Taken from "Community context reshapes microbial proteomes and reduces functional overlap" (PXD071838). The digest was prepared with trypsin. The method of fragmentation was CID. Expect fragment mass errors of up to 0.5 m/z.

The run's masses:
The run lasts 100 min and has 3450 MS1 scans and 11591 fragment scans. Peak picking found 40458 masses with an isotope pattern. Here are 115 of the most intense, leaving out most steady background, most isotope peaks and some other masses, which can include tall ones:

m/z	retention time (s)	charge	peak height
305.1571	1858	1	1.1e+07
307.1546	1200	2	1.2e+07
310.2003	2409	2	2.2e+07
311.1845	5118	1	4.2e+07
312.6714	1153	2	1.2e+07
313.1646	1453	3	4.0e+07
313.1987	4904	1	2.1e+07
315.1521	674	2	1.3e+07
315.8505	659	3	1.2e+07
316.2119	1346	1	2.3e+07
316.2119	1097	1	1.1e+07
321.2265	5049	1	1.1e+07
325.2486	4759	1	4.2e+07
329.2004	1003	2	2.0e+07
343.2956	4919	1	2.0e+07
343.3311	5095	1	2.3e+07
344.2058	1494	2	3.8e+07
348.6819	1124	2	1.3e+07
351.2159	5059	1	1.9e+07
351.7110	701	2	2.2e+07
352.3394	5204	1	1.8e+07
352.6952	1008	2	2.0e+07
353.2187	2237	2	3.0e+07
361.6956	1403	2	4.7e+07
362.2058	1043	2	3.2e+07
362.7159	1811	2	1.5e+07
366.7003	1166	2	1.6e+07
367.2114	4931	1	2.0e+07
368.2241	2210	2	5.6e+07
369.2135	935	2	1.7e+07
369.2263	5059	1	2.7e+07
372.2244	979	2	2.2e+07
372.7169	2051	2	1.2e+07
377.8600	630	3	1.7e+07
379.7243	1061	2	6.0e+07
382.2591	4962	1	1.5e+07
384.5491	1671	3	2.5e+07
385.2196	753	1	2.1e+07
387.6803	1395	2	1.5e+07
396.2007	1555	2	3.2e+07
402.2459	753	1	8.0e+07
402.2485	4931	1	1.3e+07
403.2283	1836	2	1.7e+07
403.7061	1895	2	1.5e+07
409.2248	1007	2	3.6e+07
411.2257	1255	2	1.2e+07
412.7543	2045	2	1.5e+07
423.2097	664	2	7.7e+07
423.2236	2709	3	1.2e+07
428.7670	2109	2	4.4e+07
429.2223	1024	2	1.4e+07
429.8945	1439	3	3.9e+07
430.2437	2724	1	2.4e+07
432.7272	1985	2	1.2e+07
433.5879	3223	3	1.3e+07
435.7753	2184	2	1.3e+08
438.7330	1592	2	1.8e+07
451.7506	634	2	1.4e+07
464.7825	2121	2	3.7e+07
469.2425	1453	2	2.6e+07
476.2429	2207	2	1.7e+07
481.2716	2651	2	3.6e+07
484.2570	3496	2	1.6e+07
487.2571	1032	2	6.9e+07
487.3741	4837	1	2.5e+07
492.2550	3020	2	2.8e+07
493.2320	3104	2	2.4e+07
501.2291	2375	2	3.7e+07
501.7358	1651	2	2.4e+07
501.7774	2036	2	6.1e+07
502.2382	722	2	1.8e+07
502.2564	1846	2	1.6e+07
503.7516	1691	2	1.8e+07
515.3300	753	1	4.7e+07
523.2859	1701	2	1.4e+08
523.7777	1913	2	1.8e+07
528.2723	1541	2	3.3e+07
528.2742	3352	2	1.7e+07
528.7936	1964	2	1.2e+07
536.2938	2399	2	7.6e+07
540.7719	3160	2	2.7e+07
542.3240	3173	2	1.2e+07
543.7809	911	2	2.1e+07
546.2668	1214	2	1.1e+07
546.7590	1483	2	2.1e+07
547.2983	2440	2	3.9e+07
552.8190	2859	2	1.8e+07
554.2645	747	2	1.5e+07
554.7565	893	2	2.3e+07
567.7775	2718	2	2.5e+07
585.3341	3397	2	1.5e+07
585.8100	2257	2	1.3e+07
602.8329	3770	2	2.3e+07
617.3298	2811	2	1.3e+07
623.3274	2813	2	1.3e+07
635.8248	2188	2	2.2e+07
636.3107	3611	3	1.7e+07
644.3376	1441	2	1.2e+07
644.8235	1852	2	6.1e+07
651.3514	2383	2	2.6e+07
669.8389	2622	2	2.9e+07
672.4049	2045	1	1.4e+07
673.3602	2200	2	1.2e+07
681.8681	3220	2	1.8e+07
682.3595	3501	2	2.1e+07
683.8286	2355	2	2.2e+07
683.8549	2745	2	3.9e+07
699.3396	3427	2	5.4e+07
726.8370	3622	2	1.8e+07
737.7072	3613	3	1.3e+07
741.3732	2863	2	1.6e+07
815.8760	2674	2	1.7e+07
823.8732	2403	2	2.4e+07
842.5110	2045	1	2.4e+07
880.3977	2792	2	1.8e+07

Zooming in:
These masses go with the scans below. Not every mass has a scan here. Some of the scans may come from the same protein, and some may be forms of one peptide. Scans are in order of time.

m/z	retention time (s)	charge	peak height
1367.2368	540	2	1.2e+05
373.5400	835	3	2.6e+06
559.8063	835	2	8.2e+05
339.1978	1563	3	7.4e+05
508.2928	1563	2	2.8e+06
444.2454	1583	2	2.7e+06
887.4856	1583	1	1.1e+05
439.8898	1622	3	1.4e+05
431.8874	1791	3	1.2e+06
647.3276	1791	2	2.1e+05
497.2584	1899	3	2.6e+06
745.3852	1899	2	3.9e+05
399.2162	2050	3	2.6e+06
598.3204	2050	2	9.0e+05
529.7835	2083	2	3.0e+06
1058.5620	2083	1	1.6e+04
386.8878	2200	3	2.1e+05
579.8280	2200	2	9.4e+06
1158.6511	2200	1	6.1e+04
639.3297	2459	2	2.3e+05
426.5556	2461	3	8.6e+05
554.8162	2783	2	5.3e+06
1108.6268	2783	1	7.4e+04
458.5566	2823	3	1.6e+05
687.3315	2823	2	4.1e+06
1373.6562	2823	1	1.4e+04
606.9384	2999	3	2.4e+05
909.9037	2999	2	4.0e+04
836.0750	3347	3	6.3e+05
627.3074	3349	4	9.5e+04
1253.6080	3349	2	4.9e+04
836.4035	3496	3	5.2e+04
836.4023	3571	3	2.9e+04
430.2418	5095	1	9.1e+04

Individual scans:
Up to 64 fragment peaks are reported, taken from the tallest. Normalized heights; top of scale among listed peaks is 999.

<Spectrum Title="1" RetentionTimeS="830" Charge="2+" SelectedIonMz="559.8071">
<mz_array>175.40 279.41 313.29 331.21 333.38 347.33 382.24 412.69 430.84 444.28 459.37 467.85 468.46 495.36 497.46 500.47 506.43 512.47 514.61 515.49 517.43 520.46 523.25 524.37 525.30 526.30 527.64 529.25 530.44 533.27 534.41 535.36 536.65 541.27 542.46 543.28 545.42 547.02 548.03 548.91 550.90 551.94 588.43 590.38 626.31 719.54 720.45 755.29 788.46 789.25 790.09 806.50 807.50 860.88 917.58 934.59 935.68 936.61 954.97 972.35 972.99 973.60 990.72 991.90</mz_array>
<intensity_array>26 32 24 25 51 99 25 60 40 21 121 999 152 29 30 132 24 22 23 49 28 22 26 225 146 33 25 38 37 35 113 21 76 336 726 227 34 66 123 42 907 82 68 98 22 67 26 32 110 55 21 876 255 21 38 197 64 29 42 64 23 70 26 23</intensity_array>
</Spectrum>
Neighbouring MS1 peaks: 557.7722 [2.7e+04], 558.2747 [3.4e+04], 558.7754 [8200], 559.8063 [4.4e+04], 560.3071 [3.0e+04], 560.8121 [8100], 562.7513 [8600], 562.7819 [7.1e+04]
Best hit: ALKSENESLK
Probability correct: 0.99
From: Alanine--tRNA ligase (alaS, A0A1M5ZIY5, Butyrivibrio fibrisolvens)
Explained peaks: 347.33 y3, 590.38 y5, 719.54 y6, 806.50 y7, 934.59 y8, 467.85 y8(2+), 524.37 y9(2+), 313.29 b3, 459.37 y4-NH3, 788.46 y7-H2O, 917.58 y8-NH3, 382.24 b4-H2O, 626.31 b6-NH3, 550.90 p-H2O(2+), 720.45 y6 M+1, 807.50 y7 M+1, 935.68 y8 M+1

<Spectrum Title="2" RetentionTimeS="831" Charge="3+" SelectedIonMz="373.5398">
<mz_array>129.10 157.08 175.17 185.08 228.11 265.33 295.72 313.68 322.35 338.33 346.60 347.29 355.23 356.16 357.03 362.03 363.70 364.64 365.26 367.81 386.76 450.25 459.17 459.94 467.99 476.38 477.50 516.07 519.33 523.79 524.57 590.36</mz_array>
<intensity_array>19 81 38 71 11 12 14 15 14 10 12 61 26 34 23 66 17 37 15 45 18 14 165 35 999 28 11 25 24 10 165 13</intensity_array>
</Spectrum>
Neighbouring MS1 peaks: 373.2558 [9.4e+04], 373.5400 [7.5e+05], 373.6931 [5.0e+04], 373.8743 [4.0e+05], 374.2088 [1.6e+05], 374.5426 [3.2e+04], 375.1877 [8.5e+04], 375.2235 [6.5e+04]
The same neutral mass as scan 1, in a different charge state and at about the same time. Recurring here: scan 1's y3, y8(2+) and y9(2+).
Best hit: ALKSENESLK
Probability correct: 0.99
From: Alanine--tRNA ligase (alaS, A0A1M5ZIY5, Butyrivibrio fibrisolvens)
Explained peaks: 347.29 y3, 476.38 y4, 467.99 y8(2+), 524.57 y9(2+), 185.08 b2, 157.08 a2 or b3(2+), 367.81 p-H2O(3+), 477.50 y4 M+1

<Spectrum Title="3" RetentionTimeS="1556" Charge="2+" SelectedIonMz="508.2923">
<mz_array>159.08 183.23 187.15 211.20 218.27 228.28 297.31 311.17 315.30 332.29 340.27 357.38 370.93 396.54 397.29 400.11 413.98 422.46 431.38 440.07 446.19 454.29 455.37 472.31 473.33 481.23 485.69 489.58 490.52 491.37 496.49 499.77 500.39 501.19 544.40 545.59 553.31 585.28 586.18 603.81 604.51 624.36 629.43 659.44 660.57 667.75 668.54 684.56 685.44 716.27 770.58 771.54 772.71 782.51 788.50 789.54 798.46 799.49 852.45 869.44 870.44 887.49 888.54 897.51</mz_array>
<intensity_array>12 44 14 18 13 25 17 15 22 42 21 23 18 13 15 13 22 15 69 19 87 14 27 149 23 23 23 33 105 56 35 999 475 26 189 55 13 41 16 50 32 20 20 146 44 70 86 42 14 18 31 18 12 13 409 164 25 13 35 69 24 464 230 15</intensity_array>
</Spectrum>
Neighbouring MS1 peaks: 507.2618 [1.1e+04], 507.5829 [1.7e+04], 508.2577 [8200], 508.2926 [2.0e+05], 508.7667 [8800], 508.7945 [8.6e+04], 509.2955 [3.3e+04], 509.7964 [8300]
Best hit: KVEDIVNAK
Probability correct: 0.99
From: Alanine--tRNA ligase (alaS, A0A1M5ZIY5, Butyrivibrio fibrisolvens)
Explained peaks: 332.29 y3, 431.38 y4, 544.40 y5, 659.44 y6, 788.50 y7, 887.49 y8, 228.28 b2, 357.38 b3, 472.31 b4, 585.28 b5, 684.56 b6, 798.46 b7, 315.30 y3-NH3, 340.27 b3-NH3, 455.37 b4-NH3, 852.45 b8-NH3, 499.77 p-H2O(2+), 473.33 b4 M+1, 545.59 y5 M+1, 586.18 b5 M+1, 660.57 y6 M+1, 685.44 b6 M+1, 789.54 y7 M+1, 799.49 b7 M+1, 888.54 y8 M+1

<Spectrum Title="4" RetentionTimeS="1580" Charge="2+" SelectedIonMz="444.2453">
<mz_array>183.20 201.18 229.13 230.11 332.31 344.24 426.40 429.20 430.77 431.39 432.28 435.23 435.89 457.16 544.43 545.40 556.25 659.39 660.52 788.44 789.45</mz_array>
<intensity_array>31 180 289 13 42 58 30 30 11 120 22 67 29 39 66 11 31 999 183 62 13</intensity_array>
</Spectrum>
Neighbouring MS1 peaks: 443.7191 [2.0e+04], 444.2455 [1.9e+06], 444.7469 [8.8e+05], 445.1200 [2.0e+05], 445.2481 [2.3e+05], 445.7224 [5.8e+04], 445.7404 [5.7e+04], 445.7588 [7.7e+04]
Compared with scan 3, this peptide measures about 128.09 Da lighter. Recurring here: scan 3's y3, y4, y5, y6 and y7. Shifted by that mass: that scan's b3 to 229.13 (b2 here), b4 to 344.24 (b3 here), b5 to 457.16 (b4 here), b6 to 556.25 (b5 here).
Best hit: VEDIVNAK
Probability correct: 0.99
From: Alanine--tRNA ligase (alaS, A0A1M5ZIY5, Butyrivibrio fibrisolvens)
Explained peaks: 332.31 y3, 431.39 y4, 544.43 y5, 659.39 y6, 788.44 y7, 229.13 b2, 344.24 b3, 457.16 b4, 556.25 b5, 429.20 a4, 201.18 a2 or y2-NH3, 435.23 p-H2O(2+), 432.28 y4 M+1, 545.40 y5 M+1, 660.52 y6 M+1, 789.45 y7 M+1

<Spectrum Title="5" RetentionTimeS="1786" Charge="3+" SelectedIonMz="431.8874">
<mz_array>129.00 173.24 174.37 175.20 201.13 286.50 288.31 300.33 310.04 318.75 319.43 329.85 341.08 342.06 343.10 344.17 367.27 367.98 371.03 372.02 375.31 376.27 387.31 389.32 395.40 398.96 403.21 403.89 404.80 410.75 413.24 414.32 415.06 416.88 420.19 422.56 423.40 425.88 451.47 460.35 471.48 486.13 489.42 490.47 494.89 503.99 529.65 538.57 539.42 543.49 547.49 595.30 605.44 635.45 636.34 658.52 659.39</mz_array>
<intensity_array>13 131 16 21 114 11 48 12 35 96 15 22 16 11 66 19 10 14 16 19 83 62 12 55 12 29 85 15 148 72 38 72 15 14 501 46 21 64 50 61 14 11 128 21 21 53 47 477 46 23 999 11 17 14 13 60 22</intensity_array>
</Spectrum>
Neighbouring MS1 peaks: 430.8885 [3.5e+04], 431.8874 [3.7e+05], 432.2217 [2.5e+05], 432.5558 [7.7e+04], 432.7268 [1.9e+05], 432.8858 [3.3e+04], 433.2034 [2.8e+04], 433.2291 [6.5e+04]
Best hit: SLKDVDM[Oxidation]NSLR
Probability correct: 0.99
From: Alanine--tRNA ligase (alaS, A0A1M5ZIY5, Butyrivibrio fibrisolvens)
Explained peaks: 175.20 y1, 288.31 y2, 375.31 y3, 489.42 y4, 318.75 y5(2+), 547.49 y9(2+), 201.13 b2, 543.49 b5, 658.52 b6, 329.85 b6(2+), 460.35 b8(2+), 503.99 b9(2+), 538.57 y9-H2O(2+), 173.24 a2, 403.21 b7(2+) or y10(3+), 490.47 y4 M+1, 659.39 b6 M+1

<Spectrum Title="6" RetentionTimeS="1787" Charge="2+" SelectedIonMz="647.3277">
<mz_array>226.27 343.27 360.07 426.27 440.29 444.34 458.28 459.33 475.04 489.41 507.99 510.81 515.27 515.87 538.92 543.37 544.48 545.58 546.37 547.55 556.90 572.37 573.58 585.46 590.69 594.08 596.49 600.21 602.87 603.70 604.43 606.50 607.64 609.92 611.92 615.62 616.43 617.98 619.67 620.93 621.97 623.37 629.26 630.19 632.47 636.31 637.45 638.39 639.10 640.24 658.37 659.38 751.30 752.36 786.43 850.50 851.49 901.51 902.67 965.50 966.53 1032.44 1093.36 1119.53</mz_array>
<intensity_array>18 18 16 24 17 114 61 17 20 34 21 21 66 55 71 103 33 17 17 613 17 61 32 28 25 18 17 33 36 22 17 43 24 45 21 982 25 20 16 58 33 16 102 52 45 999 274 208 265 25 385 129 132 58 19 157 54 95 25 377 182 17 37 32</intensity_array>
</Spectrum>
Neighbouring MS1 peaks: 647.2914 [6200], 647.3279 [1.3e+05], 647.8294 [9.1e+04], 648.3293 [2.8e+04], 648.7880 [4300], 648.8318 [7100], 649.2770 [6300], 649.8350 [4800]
Same neutral mass as scan 5, in a different charge state and at about the same time. Shared peaks include that scan's b5, b6, y4 and y9(2+).
Best hit: SLKDVDM[Oxidation]NSLR
Probability correct: 0.99
From: Alanine--tRNA ligase (alaS, A0A1M5ZIY5, Butyrivibrio fibrisolvens)
Explained peaks: 489.41 y4, 636.31 y5, 751.30 y6, 850.50 y7, 965.50 y8, 547.55 y9(2+), 444.34 b4, 543.37 b5, 658.37 b6, 1119.53 b10, 426.27 b4-H2O, 901.51 b8-H2O, 544.48 b5 M+1, 637.45 y5 M+1, 659.38 b6 M+1, 752.36 y6 M+1, 851.49 y7 M+1, 902.67 b8-H2O M+1, 966.53 y8 M+1

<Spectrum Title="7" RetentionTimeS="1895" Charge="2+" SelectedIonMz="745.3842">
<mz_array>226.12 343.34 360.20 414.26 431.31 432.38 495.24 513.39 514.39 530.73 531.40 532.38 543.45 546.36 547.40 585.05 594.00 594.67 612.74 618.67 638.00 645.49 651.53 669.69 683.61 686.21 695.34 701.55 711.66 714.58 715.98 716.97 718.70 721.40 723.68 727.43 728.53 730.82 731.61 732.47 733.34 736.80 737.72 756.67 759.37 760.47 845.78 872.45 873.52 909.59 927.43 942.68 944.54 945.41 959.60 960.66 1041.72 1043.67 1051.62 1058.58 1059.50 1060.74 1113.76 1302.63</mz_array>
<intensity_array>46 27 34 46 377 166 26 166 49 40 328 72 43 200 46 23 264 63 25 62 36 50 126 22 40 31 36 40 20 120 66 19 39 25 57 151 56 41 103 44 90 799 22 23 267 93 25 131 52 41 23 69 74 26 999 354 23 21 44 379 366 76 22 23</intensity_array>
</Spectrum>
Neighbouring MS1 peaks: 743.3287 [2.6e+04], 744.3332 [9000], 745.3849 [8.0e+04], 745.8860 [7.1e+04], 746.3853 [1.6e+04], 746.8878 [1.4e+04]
Best hit: TSDKVSLNVDAANR
Probability correct: 0.99
From: Alanine--tRNA ligase (alaS, A0A1M5ZIY5, Butyrivibrio fibrisolvens)
Explained peaks: 360.20 y3, 431.31 y4, 546.36 y5, 645.49 y6, 759.37 y7, 872.45 y8, 959.60 y9, 1058.58 y10, 594.00 y11(2+), 651.53 y12(2+), 531.40 b5, 731.61 b7, 944.54 b9, 343.34 y3-NH3, 513.39 b5-H2O, 714.58 b7-NH3, 927.43 b9-NH3, 736.80 p-H2O(2+), 532.38 b5 M+1, 547.40 y5 M+1, 732.47 b7 M+1, 760.47 y7 M+1, 873.52 y8 M+1, 945.41 b9 M+1, 960.66 y9 M+1

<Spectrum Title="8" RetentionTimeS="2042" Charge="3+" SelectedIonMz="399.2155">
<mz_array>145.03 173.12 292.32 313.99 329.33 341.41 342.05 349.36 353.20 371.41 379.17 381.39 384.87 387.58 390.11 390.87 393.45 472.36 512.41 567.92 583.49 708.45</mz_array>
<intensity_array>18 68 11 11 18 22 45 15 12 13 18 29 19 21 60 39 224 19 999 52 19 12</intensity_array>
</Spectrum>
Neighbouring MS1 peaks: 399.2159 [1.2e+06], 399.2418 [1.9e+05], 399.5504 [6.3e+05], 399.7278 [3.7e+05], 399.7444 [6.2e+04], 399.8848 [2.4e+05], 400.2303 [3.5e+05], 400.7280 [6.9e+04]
Best hit: ATPETLADHIK
Probability correct: 0.85
From: Alanine--tRNA ligase (alaS, A0A1M5ZIY5, Butyrivibrio fibrisolvens)
Explained peaks: 512.41 y4, 342.05 y9(3+), 173.12 b2, 381.39 b4-H2O, 393.45 p-H2O(3+)

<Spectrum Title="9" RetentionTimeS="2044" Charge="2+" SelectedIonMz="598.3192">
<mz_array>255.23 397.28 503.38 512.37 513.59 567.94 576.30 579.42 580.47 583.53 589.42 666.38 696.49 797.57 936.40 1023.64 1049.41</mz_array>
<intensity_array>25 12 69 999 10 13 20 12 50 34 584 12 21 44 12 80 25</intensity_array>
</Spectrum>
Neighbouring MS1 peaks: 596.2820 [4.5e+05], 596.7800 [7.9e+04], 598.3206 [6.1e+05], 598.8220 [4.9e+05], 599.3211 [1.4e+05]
Best hit: ATPETLADHIK
Probability correct: 0.99
From: Alanine--tRNA ligase (alaS, A0A1M5ZIY5, Butyrivibrio fibrisolvens)
Explained peaks: 397.28 y3, 512.37 y4, 583.53 y5, 696.49 y6, 797.57 y7, 1023.64 y9, 1049.41 b10, 503.38 y9-H2O(2+), 666.38 b7-H2O, 589.42 p-H2O(2+)

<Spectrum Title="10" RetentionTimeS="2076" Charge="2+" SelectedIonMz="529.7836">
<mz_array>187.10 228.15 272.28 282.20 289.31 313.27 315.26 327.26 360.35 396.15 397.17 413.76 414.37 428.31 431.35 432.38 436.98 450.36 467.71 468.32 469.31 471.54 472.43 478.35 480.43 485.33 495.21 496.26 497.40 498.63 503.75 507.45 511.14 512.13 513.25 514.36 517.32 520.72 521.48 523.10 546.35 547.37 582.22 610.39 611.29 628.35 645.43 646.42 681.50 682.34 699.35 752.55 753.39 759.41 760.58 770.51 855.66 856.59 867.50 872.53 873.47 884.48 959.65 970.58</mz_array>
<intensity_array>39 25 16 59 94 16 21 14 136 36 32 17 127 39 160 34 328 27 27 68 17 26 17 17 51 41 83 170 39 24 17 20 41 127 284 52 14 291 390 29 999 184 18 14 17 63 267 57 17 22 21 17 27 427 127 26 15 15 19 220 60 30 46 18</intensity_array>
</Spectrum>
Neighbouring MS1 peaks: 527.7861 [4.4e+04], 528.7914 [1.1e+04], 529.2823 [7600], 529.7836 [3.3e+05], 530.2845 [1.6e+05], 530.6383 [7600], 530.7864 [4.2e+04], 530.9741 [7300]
Compared with scan 7, this peptide measures about 431.20 Da lighter. Recurring here: that scan's y3, y4, y5, y6, y7, y8 and y9. Moved by the same mass: scan 7's b9 to 513.25 (b5 here).
Best hit: VSLNVDAANR
Probability correct: 0.99
From: Alanine--tRNA ligase (alaS, A0A1M5ZIY5, Butyrivibrio fibrisolvens)
Explained peaks: 289.31 y2, 360.35 y3, 431.35 y4, 546.35 y5, 645.43 y6, 759.41 y7, 872.53 y8, 436.98 y8(2+), 959.65 y9, 480.43 y9(2+), 187.10 b2, 414.37 b4, 513.25 b5, 699.35 b7, 770.51 b8, 884.48 b9, 282.20 b3-H2O, 495.21 b5-H2O, 496.26 b5-NH3, 682.34 b7-NH3, 753.39 b8-NH3, 520.72 p-H2O(2+), 432.38 y4 M+1, 497.40 b5-NH3 M+1, 514.36 b5 M+1, 547.37 y5 M+1, 646.42 y6 M+1, 760.58 y7 M+1, 873.47 y8 M+1

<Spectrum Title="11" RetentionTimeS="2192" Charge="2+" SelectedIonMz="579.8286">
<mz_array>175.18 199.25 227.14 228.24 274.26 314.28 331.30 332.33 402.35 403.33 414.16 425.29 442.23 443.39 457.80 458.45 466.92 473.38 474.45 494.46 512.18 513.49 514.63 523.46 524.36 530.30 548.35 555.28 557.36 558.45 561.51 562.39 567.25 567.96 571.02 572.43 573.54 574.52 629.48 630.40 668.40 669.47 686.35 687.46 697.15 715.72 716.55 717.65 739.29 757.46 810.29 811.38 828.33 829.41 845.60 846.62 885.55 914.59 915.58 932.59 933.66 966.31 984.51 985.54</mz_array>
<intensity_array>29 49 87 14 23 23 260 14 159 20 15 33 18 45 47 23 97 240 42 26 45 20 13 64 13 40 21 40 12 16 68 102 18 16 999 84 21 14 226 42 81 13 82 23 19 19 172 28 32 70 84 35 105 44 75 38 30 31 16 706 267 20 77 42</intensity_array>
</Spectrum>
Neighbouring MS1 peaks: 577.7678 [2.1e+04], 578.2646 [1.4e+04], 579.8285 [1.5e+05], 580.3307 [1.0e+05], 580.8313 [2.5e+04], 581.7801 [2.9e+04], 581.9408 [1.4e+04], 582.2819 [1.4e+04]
Best hit: ILSESGVAAGVR
Probability correct: 0.99
From: Alanine--tRNA ligase (alaS, A0A1M5ZIY5, Butyrivibrio fibrisolvens)
Explained peaks: 175.18 y1, 274.26 y2, 331.30 y3, 402.35 y4, 473.38 y5, 572.43 y6, 629.48 y7, 716.55 y8, 845.60 y9, 932.59 y10, 466.92 y10(2+), 523.46 y11(2+), 227.14 b2, 443.39 b4, 530.30 b5, 686.35 b7, 757.46 b8, 885.55 b10, 984.51 b11, 914.59 y10-H2O, 425.29 b4-H2O, 668.40 b7-H2O, 199.25 a2, 571.02 p-H2O(2+), 403.33 y4 M+1, 474.45 y5 M+1, 573.54 y6 M+1, 630.40 y7 M+1, 669.47 b7-H2O M+1, 687.46 b7 M+1, 717.65 y8 M+1, 846.62 y9 M+1, 933.66 y10 M+1, 985.54 b11 M+1

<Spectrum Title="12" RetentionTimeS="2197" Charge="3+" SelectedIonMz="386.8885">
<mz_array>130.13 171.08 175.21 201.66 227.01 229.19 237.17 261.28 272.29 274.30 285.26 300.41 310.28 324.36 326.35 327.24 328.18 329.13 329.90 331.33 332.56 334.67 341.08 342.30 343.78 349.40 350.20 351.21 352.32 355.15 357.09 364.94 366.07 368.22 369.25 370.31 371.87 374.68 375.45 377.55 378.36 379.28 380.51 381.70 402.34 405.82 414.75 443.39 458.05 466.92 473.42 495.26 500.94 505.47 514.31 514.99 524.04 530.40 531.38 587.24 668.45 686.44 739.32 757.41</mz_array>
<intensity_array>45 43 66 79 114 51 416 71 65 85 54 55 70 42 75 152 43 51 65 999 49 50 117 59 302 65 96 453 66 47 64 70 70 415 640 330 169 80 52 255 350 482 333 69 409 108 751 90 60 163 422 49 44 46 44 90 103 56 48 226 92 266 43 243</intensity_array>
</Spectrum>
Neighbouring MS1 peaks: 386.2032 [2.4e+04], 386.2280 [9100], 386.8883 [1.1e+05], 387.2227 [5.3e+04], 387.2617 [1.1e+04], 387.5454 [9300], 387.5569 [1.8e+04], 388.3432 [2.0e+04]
Same neutral mass as scan 11, in a different charge state and at about the same time. The peaks in common include that scan's b7, b8, y1, y2, y3, y4, y5 and y10(2+).
Best hit: ILSESGVAAGVR
Probability correct: 0.99
From: Alanine--tRNA ligase (alaS, A0A1M5ZIY5, Butyrivibrio fibrisolvens)
Explained peaks: 175.21 y1, 274.30 y2, 331.33 y3, 402.34 y4, 473.42 y5, 237.17 y5(2+), 466.92 y10(2+), 227.01 b2, 530.40 b5, 587.24 b6, 686.44 b7, 343.78 b7(2+), 757.41 b8, 379.28 b8(2+), 414.75 b9(2+), 668.45 b7-H2O, 405.82 b9-H2O(2+), 443.39 b4 or b10(2+)

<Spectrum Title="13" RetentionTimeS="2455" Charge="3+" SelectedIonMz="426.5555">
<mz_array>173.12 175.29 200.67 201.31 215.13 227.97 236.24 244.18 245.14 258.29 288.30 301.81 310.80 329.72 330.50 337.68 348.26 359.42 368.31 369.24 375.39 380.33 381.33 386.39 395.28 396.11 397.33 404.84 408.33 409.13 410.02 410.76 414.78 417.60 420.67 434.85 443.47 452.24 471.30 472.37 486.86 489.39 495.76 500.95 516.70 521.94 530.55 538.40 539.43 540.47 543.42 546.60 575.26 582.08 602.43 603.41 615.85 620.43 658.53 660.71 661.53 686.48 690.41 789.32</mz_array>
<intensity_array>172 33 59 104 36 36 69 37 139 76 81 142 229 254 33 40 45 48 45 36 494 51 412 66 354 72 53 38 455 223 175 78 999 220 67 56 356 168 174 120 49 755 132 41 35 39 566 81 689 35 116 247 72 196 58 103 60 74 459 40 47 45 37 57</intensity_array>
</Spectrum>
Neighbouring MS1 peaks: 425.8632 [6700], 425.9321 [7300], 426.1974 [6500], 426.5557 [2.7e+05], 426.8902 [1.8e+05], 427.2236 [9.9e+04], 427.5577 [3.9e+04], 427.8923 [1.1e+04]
Compared with scan 5, this peptide measures about 16.00 Da lighter. The peaks in common include that scan's b2, b5, b6, b6(2+), y1, y2, y3 and y4. Moved by the same mass, divided by the ion's charge: that scan's b8(2+) to 452.24, b9(2+) to 495.76, y5(2+) to 310.80, y9(2+) to 539.43.
Best hit: SLKDVDMNSLR
Probability correct: 0.99
From: Alanine--tRNA ligase (alaS, A0A1M5ZIY5, Butyrivibrio fibrisolvens)
Explained peaks: 175.29 y1, 288.30 y2, 375.39 y3, 489.39 y4, 620.43 y5, 310.80 y5(2+), 368.31 y6(2+), 539.43 y9(2+), 201.31 b2, 543.42 b5, 658.53 b6, 329.72 b6(2+), 395.28 b7(2+), 452.24 b8(2+), 495.76 b9(2+), 471.30 y4-H2O, 603.41 y5-NH3, 301.81 y5-H2O(2+), 443.47 b8-H2O(2+), 173.12 a2

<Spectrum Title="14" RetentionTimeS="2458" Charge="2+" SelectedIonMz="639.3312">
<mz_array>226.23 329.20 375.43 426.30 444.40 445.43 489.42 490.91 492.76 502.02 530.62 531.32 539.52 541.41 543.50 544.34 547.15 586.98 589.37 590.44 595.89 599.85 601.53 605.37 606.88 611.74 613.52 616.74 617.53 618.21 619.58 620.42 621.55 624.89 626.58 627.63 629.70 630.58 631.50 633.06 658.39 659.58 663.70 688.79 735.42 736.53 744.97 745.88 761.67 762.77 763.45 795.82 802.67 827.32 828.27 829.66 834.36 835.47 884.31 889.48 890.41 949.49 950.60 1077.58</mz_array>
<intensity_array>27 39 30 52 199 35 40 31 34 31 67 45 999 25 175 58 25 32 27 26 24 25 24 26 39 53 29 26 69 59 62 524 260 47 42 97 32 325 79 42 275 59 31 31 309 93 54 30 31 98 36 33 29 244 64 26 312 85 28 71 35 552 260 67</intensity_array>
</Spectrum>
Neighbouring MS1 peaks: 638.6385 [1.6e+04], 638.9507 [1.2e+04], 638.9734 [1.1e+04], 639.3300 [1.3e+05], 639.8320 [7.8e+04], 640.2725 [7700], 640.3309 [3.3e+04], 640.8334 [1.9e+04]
The same neutral mass as scan 13, in a different charge state and at about the same time. The peaks in common include that scan's b6, y3, y4, y5 and y9(2+).
Best hit: SLKDVDMNSLR
Probability correct: 0.99
From: Alanine--tRNA ligase (alaS, A0A1M5ZIY5, Butyrivibrio fibrisolvens)
Explained peaks: 375.43 y3, 489.42 y4, 620.42 y5, 735.42 y6, 834.36 y7, 949.49 y8, 1077.58 y9, 539.52 y9(2+), 595.89 y10(2+), 329.20 b3, 444.40 b4, 658.39 b6, 426.30 b4-H2O, 543.50 b5 or b10-H2O(2+), 630.58 p-H2O(2+), 445.43 b4 M+1, 621.55 y5 M+1, 659.58 b6 M+1, 736.53 y6 M+1, 835.47 y7 M+1, 950.60 y8 M+1

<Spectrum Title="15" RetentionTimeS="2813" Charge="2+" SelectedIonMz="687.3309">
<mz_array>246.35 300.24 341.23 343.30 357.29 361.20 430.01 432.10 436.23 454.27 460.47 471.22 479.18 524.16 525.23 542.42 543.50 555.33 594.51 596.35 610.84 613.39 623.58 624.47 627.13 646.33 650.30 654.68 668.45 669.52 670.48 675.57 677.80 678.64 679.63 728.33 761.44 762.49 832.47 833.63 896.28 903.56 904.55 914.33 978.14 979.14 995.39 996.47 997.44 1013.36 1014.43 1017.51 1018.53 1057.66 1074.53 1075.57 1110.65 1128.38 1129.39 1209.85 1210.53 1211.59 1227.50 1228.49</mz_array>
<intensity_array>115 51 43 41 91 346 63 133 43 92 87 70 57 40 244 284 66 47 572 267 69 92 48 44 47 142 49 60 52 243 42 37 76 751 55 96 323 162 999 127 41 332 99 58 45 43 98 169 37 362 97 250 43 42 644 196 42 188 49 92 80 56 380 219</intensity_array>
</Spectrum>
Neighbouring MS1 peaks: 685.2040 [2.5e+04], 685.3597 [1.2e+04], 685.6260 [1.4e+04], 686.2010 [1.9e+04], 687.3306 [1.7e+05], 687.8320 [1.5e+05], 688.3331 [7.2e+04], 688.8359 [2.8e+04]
Best hit: DALGNAADDAVDVK
Probability correct: 0.99
From: Alanine--tRNA ligase (alaS, A0A1M5ZIY5, Butyrivibrio fibrisolvens)
Explained peaks: 246.35 y2, 361.20 y3, 460.47 y4, 646.33 y6, 761.44 y7, 832.47 y8, 903.56 y9, 1017.51 y10, 1074.53 y11, 594.51 y12(2+), 300.24 b3, 357.29 b4, 471.22 b5, 542.42 b6, 613.39 b7, 728.33 b8, 914.33 b10, 1013.36 b11, 1128.38 b12, 1227.50 b13, 343.30 y3-H2O, 454.27 b5-NH3, 524.16 b6-H2O, 525.23 b6-NH3, 596.35 b7-NH3, 896.28 b10-H2O, 995.39 b11-H2O, 996.47 b11-NH3, 1110.65 b12-H2O, 1210.53 b13-NH3, 678.64 p-H2O(2+), 543.50 b6 M+1, 762.49 y7 M+1, 833.63 y8 M+1, 904.55 y9 M+1, 997.44 b11-NH3 M+1, 1014.43 b11 M+1, 1018.53 y10 M+1, 1075.57 y11 M+1, 1129.39 b12 M+1, 1211.59 b13-NH3 M+1, 1228.49 b13 M+1

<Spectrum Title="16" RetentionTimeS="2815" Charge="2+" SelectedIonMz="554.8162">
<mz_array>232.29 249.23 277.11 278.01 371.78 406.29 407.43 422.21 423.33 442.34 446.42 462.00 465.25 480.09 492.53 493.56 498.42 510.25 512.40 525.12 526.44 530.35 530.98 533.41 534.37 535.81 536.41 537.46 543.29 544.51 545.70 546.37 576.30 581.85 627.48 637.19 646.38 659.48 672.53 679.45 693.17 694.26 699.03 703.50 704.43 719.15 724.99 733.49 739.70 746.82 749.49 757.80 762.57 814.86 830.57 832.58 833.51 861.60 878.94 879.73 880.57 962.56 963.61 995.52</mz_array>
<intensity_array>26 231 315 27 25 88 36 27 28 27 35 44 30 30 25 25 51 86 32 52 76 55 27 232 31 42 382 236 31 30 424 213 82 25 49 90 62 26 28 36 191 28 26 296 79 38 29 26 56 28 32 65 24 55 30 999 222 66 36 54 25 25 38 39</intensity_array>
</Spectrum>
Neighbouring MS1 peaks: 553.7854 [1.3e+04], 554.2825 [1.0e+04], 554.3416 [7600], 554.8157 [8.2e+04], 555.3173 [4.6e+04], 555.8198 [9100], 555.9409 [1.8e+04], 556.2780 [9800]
Best hit: IYEGLSVVTK
Probability correct: 0.99
From: Alanine--tRNA ligase (alaS, A0A1M5ZIY5, Butyrivibrio fibrisolvens)
Explained peaks: 446.42 y4, 533.41 y5, 703.50 y7, 832.58 y8, 995.52 y9, 277.11 b2, 406.29 b3, 576.30 b5, 762.57 b7, 861.60 b8, 962.56 b9, 249.23 a2, 545.70 p-H2O(2+), 534.37 y5 M+1, 704.43 y7 M+1, 833.51 y8 M+1

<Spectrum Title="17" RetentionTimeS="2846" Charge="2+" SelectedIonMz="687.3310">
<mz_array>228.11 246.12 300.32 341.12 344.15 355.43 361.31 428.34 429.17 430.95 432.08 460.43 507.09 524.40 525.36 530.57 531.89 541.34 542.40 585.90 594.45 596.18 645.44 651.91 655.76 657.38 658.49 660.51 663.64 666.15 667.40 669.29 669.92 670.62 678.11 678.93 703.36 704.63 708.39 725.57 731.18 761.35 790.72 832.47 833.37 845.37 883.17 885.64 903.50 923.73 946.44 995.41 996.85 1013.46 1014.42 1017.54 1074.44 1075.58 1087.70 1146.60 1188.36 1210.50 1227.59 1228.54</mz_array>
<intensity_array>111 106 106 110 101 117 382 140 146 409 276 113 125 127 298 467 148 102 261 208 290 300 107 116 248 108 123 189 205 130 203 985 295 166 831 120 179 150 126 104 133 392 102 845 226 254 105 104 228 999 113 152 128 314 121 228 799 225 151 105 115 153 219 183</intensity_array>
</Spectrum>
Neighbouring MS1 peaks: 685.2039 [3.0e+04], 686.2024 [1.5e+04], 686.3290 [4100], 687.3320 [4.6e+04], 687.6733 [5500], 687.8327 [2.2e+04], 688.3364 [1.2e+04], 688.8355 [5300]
The same precursor as scan 15. The peaks in common include scan 15's y3, y4, y7, y8, y9, y10, y11 and y12(2+).
Best hit: DALGNAADDAVDVK
Probability correct: 0.99
From: Alanine--tRNA ligase (alaS, A0A1M5ZIY5, Butyrivibrio fibrisolvens)
Explained peaks: 246.12 y2, 361.31 y3, 460.43 y4, 761.35 y7, 832.47 y8, 903.50 y9, 1017.54 y10, 1074.44 y11, 594.45 y12(2+), 300.32 b3, 542.40 b6, 1013.46 b11, 1227.59 b13, 525.36 b6-NH3, 995.41 b11-H2O, 1210.50 b13-NH3, 678.11 p-H2O(2+), 833.37 y8 M+1, 1014.42 b11 M+1, 1075.58 y11 M+1, 1228.54 b13 M+1

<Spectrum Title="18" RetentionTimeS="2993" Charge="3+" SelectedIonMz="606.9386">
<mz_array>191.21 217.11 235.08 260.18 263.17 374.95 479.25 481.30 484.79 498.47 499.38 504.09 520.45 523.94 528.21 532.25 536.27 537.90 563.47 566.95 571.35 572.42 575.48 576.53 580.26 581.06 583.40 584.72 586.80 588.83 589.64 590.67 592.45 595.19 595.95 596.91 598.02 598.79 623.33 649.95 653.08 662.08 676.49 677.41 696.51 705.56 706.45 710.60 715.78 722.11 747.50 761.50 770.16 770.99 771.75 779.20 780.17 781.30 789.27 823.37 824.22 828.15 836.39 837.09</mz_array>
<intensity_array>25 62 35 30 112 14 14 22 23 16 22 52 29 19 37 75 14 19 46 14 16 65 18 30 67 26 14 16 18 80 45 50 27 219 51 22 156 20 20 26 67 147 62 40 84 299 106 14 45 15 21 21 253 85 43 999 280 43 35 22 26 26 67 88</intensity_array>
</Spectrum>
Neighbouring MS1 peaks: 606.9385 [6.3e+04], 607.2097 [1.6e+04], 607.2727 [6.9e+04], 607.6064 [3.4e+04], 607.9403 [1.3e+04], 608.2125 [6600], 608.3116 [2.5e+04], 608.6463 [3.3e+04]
Best hit: FDFSYHQAM[Oxidation]TADEIK
Probability correct: 0.99
From: Alanine--tRNA ligase (alaS, A0A1M5ZIY5, Butyrivibrio fibrisolvens)
Explained peaks: 260.18 y2, 676.49 y6, 823.37 y7, 662.08 y11(2+), 705.56 y12(2+), 779.20 y13(2+), 836.39 y14(2+), 263.17 b2, 837.09 b14(2+), 696.51 y12-H2O(2+), 770.16 y13-H2O(2+), 235.08 a2

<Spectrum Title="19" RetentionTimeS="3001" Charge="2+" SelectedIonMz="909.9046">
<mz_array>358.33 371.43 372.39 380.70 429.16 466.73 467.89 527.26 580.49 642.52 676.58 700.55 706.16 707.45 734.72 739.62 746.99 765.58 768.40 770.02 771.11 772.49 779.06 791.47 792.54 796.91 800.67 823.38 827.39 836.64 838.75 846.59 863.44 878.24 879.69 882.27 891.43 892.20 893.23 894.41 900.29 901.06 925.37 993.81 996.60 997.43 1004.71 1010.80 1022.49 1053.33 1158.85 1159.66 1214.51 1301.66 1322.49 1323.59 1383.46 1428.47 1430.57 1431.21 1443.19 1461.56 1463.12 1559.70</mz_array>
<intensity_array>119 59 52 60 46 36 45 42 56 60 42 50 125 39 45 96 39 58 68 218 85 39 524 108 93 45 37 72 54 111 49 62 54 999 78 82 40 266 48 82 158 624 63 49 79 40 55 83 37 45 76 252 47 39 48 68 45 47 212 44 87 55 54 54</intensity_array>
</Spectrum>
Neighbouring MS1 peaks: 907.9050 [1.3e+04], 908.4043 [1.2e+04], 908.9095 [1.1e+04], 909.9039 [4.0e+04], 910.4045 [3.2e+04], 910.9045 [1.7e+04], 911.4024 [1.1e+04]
Same neutral mass as scan 18, in a different charge state and at about the same time. Recurring here: that scan's y7, y13(2+) and y14(2+).
Best hit: FDFSYHQAM[Oxidation]TADEIK
Probability correct: 0.99
From: Alanine--tRNA ligase (alaS, A0A1M5ZIY5, Butyrivibrio fibrisolvens)
Explained peaks: 823.38 y7, 894.41 y8, 1022.49 y9, 1159.66 y10, 779.06 y13(2+), 836.64 y14(2+), 925.37 b7, 1430.57 b12, 1559.70 b13, 770.02 y13-H2O(2+), 901.06 p-H2O(2+)

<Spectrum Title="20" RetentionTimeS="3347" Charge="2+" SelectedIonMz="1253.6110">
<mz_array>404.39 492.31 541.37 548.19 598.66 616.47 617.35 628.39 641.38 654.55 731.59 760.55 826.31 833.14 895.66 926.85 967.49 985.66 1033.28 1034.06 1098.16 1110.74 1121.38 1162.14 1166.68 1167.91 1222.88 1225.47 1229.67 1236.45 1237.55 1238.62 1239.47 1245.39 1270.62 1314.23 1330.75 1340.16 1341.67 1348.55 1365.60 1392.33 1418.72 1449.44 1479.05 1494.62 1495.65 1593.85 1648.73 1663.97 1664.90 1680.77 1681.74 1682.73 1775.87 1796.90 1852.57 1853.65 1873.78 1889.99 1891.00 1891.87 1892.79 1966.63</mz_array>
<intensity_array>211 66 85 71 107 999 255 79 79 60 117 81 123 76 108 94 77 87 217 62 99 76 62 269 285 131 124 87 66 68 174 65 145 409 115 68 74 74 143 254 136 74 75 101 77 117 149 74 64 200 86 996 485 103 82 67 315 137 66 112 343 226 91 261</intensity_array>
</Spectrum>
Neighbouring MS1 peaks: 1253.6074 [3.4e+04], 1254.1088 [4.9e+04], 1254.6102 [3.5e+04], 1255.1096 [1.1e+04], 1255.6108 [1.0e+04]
Best hit: ALQEVLGDSVEQAGSYQDPDKTR
Probability correct: 0.99
From: Alanine--tRNA ligase (alaS, A0A1M5ZIY5, Butyrivibrio fibrisolvens)
Explained peaks: 404.39 y3, 616.47 y5, 731.59 y6, 1166.68 y10, 1237.55 y11, 1365.60 y12, 1494.62 y13, 1593.85 y14, 1680.77 y15, 1852.57 y17, 926.85 y17(2+), 1033.28 y19(2+), 541.37 b5, 654.55 b6, 826.31 b8, 1775.87 b17, 1891.00 b18, 1348.55 y12-NH3, 895.66 b9-H2O, 1873.78 b18-NH3, 617.35 y5 M+1, 1238.62 y11 M+1, 1681.74 y15 M+1, 1853.65 y17 M+1, 1891.87 b18 M+1

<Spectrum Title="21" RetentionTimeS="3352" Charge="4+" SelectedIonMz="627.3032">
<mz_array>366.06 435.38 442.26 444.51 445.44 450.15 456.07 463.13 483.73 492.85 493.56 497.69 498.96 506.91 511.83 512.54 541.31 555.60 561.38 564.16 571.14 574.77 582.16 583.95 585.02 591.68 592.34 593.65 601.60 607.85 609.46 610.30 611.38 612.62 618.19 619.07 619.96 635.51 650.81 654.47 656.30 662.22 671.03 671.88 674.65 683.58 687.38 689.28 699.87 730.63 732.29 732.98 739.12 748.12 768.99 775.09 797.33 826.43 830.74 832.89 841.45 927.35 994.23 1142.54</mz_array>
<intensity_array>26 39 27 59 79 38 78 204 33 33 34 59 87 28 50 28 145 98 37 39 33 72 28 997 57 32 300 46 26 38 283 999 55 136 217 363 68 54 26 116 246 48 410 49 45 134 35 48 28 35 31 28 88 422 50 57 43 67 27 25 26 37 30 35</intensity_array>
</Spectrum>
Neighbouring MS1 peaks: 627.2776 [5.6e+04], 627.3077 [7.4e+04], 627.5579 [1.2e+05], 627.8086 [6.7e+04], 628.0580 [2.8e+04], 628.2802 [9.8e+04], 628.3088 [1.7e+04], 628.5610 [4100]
The same neutral mass as scan 20, at another charge and at about the same time. Recurring here: that scan's b5, b6 and b8.
Best hit: ALQEVLGDSVEQAGSYQDPDKTR
Probability correct: 0.90
From: Alanine--tRNA ligase (alaS, A0A1M5ZIY5, Butyrivibrio fibrisolvens)
Explained peaks: 583.95 y10(2+), 619.07 y11(2+), 683.58 y12(2+), 748.12 y13(2+), 498.96 y13(3+), 656.30 y18(3+), 442.26 b4, 541.31 b5, 654.47 b6, 826.43 b8, 671.03 b13(2+), 610.30 y11-H2O(2+), 739.12 y13-H2O(2+), 555.60 y9(2+) or y15-NH3(3+), 612.62 y17-H2O(3+) or y17-NH3(3+)

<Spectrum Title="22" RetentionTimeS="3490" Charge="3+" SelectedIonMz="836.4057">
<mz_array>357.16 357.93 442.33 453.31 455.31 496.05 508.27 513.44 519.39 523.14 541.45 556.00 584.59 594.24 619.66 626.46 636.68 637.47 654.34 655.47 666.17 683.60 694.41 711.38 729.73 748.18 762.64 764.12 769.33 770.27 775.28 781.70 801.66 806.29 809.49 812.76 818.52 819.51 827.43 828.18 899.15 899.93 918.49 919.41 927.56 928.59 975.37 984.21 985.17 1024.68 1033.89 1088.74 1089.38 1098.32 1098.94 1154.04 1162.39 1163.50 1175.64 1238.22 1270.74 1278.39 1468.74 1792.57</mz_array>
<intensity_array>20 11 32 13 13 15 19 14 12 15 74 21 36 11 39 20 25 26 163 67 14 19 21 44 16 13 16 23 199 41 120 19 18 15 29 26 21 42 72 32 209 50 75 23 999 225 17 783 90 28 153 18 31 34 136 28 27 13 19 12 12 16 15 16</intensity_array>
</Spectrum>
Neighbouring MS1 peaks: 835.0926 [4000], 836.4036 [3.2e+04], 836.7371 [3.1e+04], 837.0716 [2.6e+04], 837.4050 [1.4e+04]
Compared with scan 21, this peptide measures about 1.01 Da heavier. The peaks in common include scan 21's b4, b5 and b6.
Best hit: ALQEVLGDSVEQAGSYQ[Deamidated]DPDKTR
Probability correct: 0.70
Could also be: ALQEVLGDSVEQ[Deamidated]AGSYQDPDKTR (0.15)
The fragments leave the site open.
From: Alanine--tRNA ligase (alaS, A0A1M5ZIY5, Butyrivibrio fibrisolvens)
Explained peaks for the leading candidate: 584.59 y10(2+), 619.66 y11(2+), 899.15 y16(2+), 927.56 y17(2+), 984.21 y18(2+), 1033.89 y19(2+), 1098.32 y20(2+), 1162.39 y21(2+), 775.28 y21(3+), 812.76 y22(3+), 442.33 b4, 541.45 b5, 654.34 b6, 711.38 b7, 918.49 y17-H2O(2+), 1024.68 y19-H2O(2+), 769.33 y21-H2O(3+), 637.47 b6-NH3, 694.41 b7-NH3, 809.49 b8-NH3, 655.47 b6 M+1

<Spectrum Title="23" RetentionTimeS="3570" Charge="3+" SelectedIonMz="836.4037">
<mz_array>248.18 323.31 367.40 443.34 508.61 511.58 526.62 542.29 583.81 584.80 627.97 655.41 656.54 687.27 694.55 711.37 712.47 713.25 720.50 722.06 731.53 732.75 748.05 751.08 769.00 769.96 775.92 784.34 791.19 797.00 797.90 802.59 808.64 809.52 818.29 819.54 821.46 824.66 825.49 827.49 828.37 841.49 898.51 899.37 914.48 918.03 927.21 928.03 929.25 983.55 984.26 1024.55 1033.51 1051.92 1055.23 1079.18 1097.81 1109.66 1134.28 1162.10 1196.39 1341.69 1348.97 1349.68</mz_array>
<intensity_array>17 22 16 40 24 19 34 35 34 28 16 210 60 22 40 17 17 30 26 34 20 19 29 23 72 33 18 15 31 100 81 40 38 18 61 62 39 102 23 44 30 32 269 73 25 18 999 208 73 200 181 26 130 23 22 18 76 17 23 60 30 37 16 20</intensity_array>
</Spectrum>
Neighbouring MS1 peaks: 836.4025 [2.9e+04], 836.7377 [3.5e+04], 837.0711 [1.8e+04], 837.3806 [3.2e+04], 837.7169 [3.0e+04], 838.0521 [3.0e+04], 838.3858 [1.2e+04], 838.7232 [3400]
Best hit: ALQ[Deamidated]EVLGDSVEQAGSYQDPDKTR
Probability correct: 0.85
From: Alanine--tRNA ligase (alaS, A0A1M5ZIY5, Butyrivibrio fibrisolvens)
Explained peaks: 731.53 y6, 583.81 y10(2+), 748.05 y13(2+), 898.51 y16(2+), 927.21 y17(2+), 983.55 y18(2+), 1097.81 y20(2+), 1162.10 y21(2+), 443.34 b4, 542.29 b5, 655.41 b6, 712.47 b7, 827.49 b8, 914.48 b9, 1341.69 b13, 824.66 b16(2+), 656.54 b6 M+1, 828.37 b8 M+1

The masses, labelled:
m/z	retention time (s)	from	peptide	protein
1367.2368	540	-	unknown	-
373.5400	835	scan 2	ALKSENESLK	alaS
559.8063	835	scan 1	ALKSENESLK	alaS
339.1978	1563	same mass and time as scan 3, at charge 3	KVEDIVNAK	alaS
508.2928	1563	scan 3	KVEDIVNAK	alaS
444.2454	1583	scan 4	VEDIVNAK	alaS
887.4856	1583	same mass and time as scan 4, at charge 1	VEDIVNAK	alaS
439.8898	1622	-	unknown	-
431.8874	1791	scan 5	SLKDVDM[Oxidation]NSLR	alaS
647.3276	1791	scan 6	SLKDVDM[Oxidation]NSLR	alaS
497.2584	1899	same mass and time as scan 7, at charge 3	TSDKVSLNVDAANR	alaS
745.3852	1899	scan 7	TSDKVSLNVDAANR	alaS
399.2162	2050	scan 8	ATPETLADHIK	alaS
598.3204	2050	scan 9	ATPETLADHIK	alaS
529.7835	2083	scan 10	VSLNVDAANR	alaS
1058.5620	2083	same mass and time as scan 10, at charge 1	VSLNVDAANR	alaS
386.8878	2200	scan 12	ILSESGVAAGVR	alaS
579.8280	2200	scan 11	ILSESGVAAGVR	alaS
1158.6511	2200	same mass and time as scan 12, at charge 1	ILSESGVAAGVR	alaS
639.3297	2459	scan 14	SLKDVDMNSLR	alaS
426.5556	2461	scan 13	SLKDVDMNSLR	alaS
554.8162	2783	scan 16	IYEGLSVVTK	alaS
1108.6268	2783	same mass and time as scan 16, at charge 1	IYEGLSVVTK	alaS
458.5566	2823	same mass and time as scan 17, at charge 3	DALGNAADDAVDVK	alaS
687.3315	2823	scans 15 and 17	DALGNAADDAVDVK	alaS
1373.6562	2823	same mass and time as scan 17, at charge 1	DALGNAADDAVDVK	alaS
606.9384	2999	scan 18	FDFSYHQAM[Oxidation]TADEIK	alaS
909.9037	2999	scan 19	FDFSYHQAM[Oxidation]TADEIK	alaS
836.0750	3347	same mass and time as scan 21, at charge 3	ALQEVLGDSVEQAGSYQDPDKTR	alaS
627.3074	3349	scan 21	ALQEVLGDSVEQAGSYQDPDKTR	alaS
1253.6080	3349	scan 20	ALQEVLGDSVEQAGSYQDPDKTR	alaS
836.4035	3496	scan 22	ALQEVLGDSVEQAGSYQ[Deamidated]DPDKTR (site uncertain)	alaS
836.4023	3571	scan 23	ALQ[Deamidated]EVLGDSVEQAGSYQDPDKTR	alaS
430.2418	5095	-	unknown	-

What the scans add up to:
- Scans 1, 2, 3, 4, 5, 6, 7, 8, 9, 10, 11, 12, 13, 14, 15, 16, 17, 18, 19, 20, 21, 22 and 23: 12 peptides of Alanine--tRNA ligase (alaS, A0A1M5ZIY5, Butyrivibrio fibrisolvens). These scans cover residues 551-564, 580-636, 689-700, 730-740, 748-757, 763-776 and 784-794 of its 884 residues.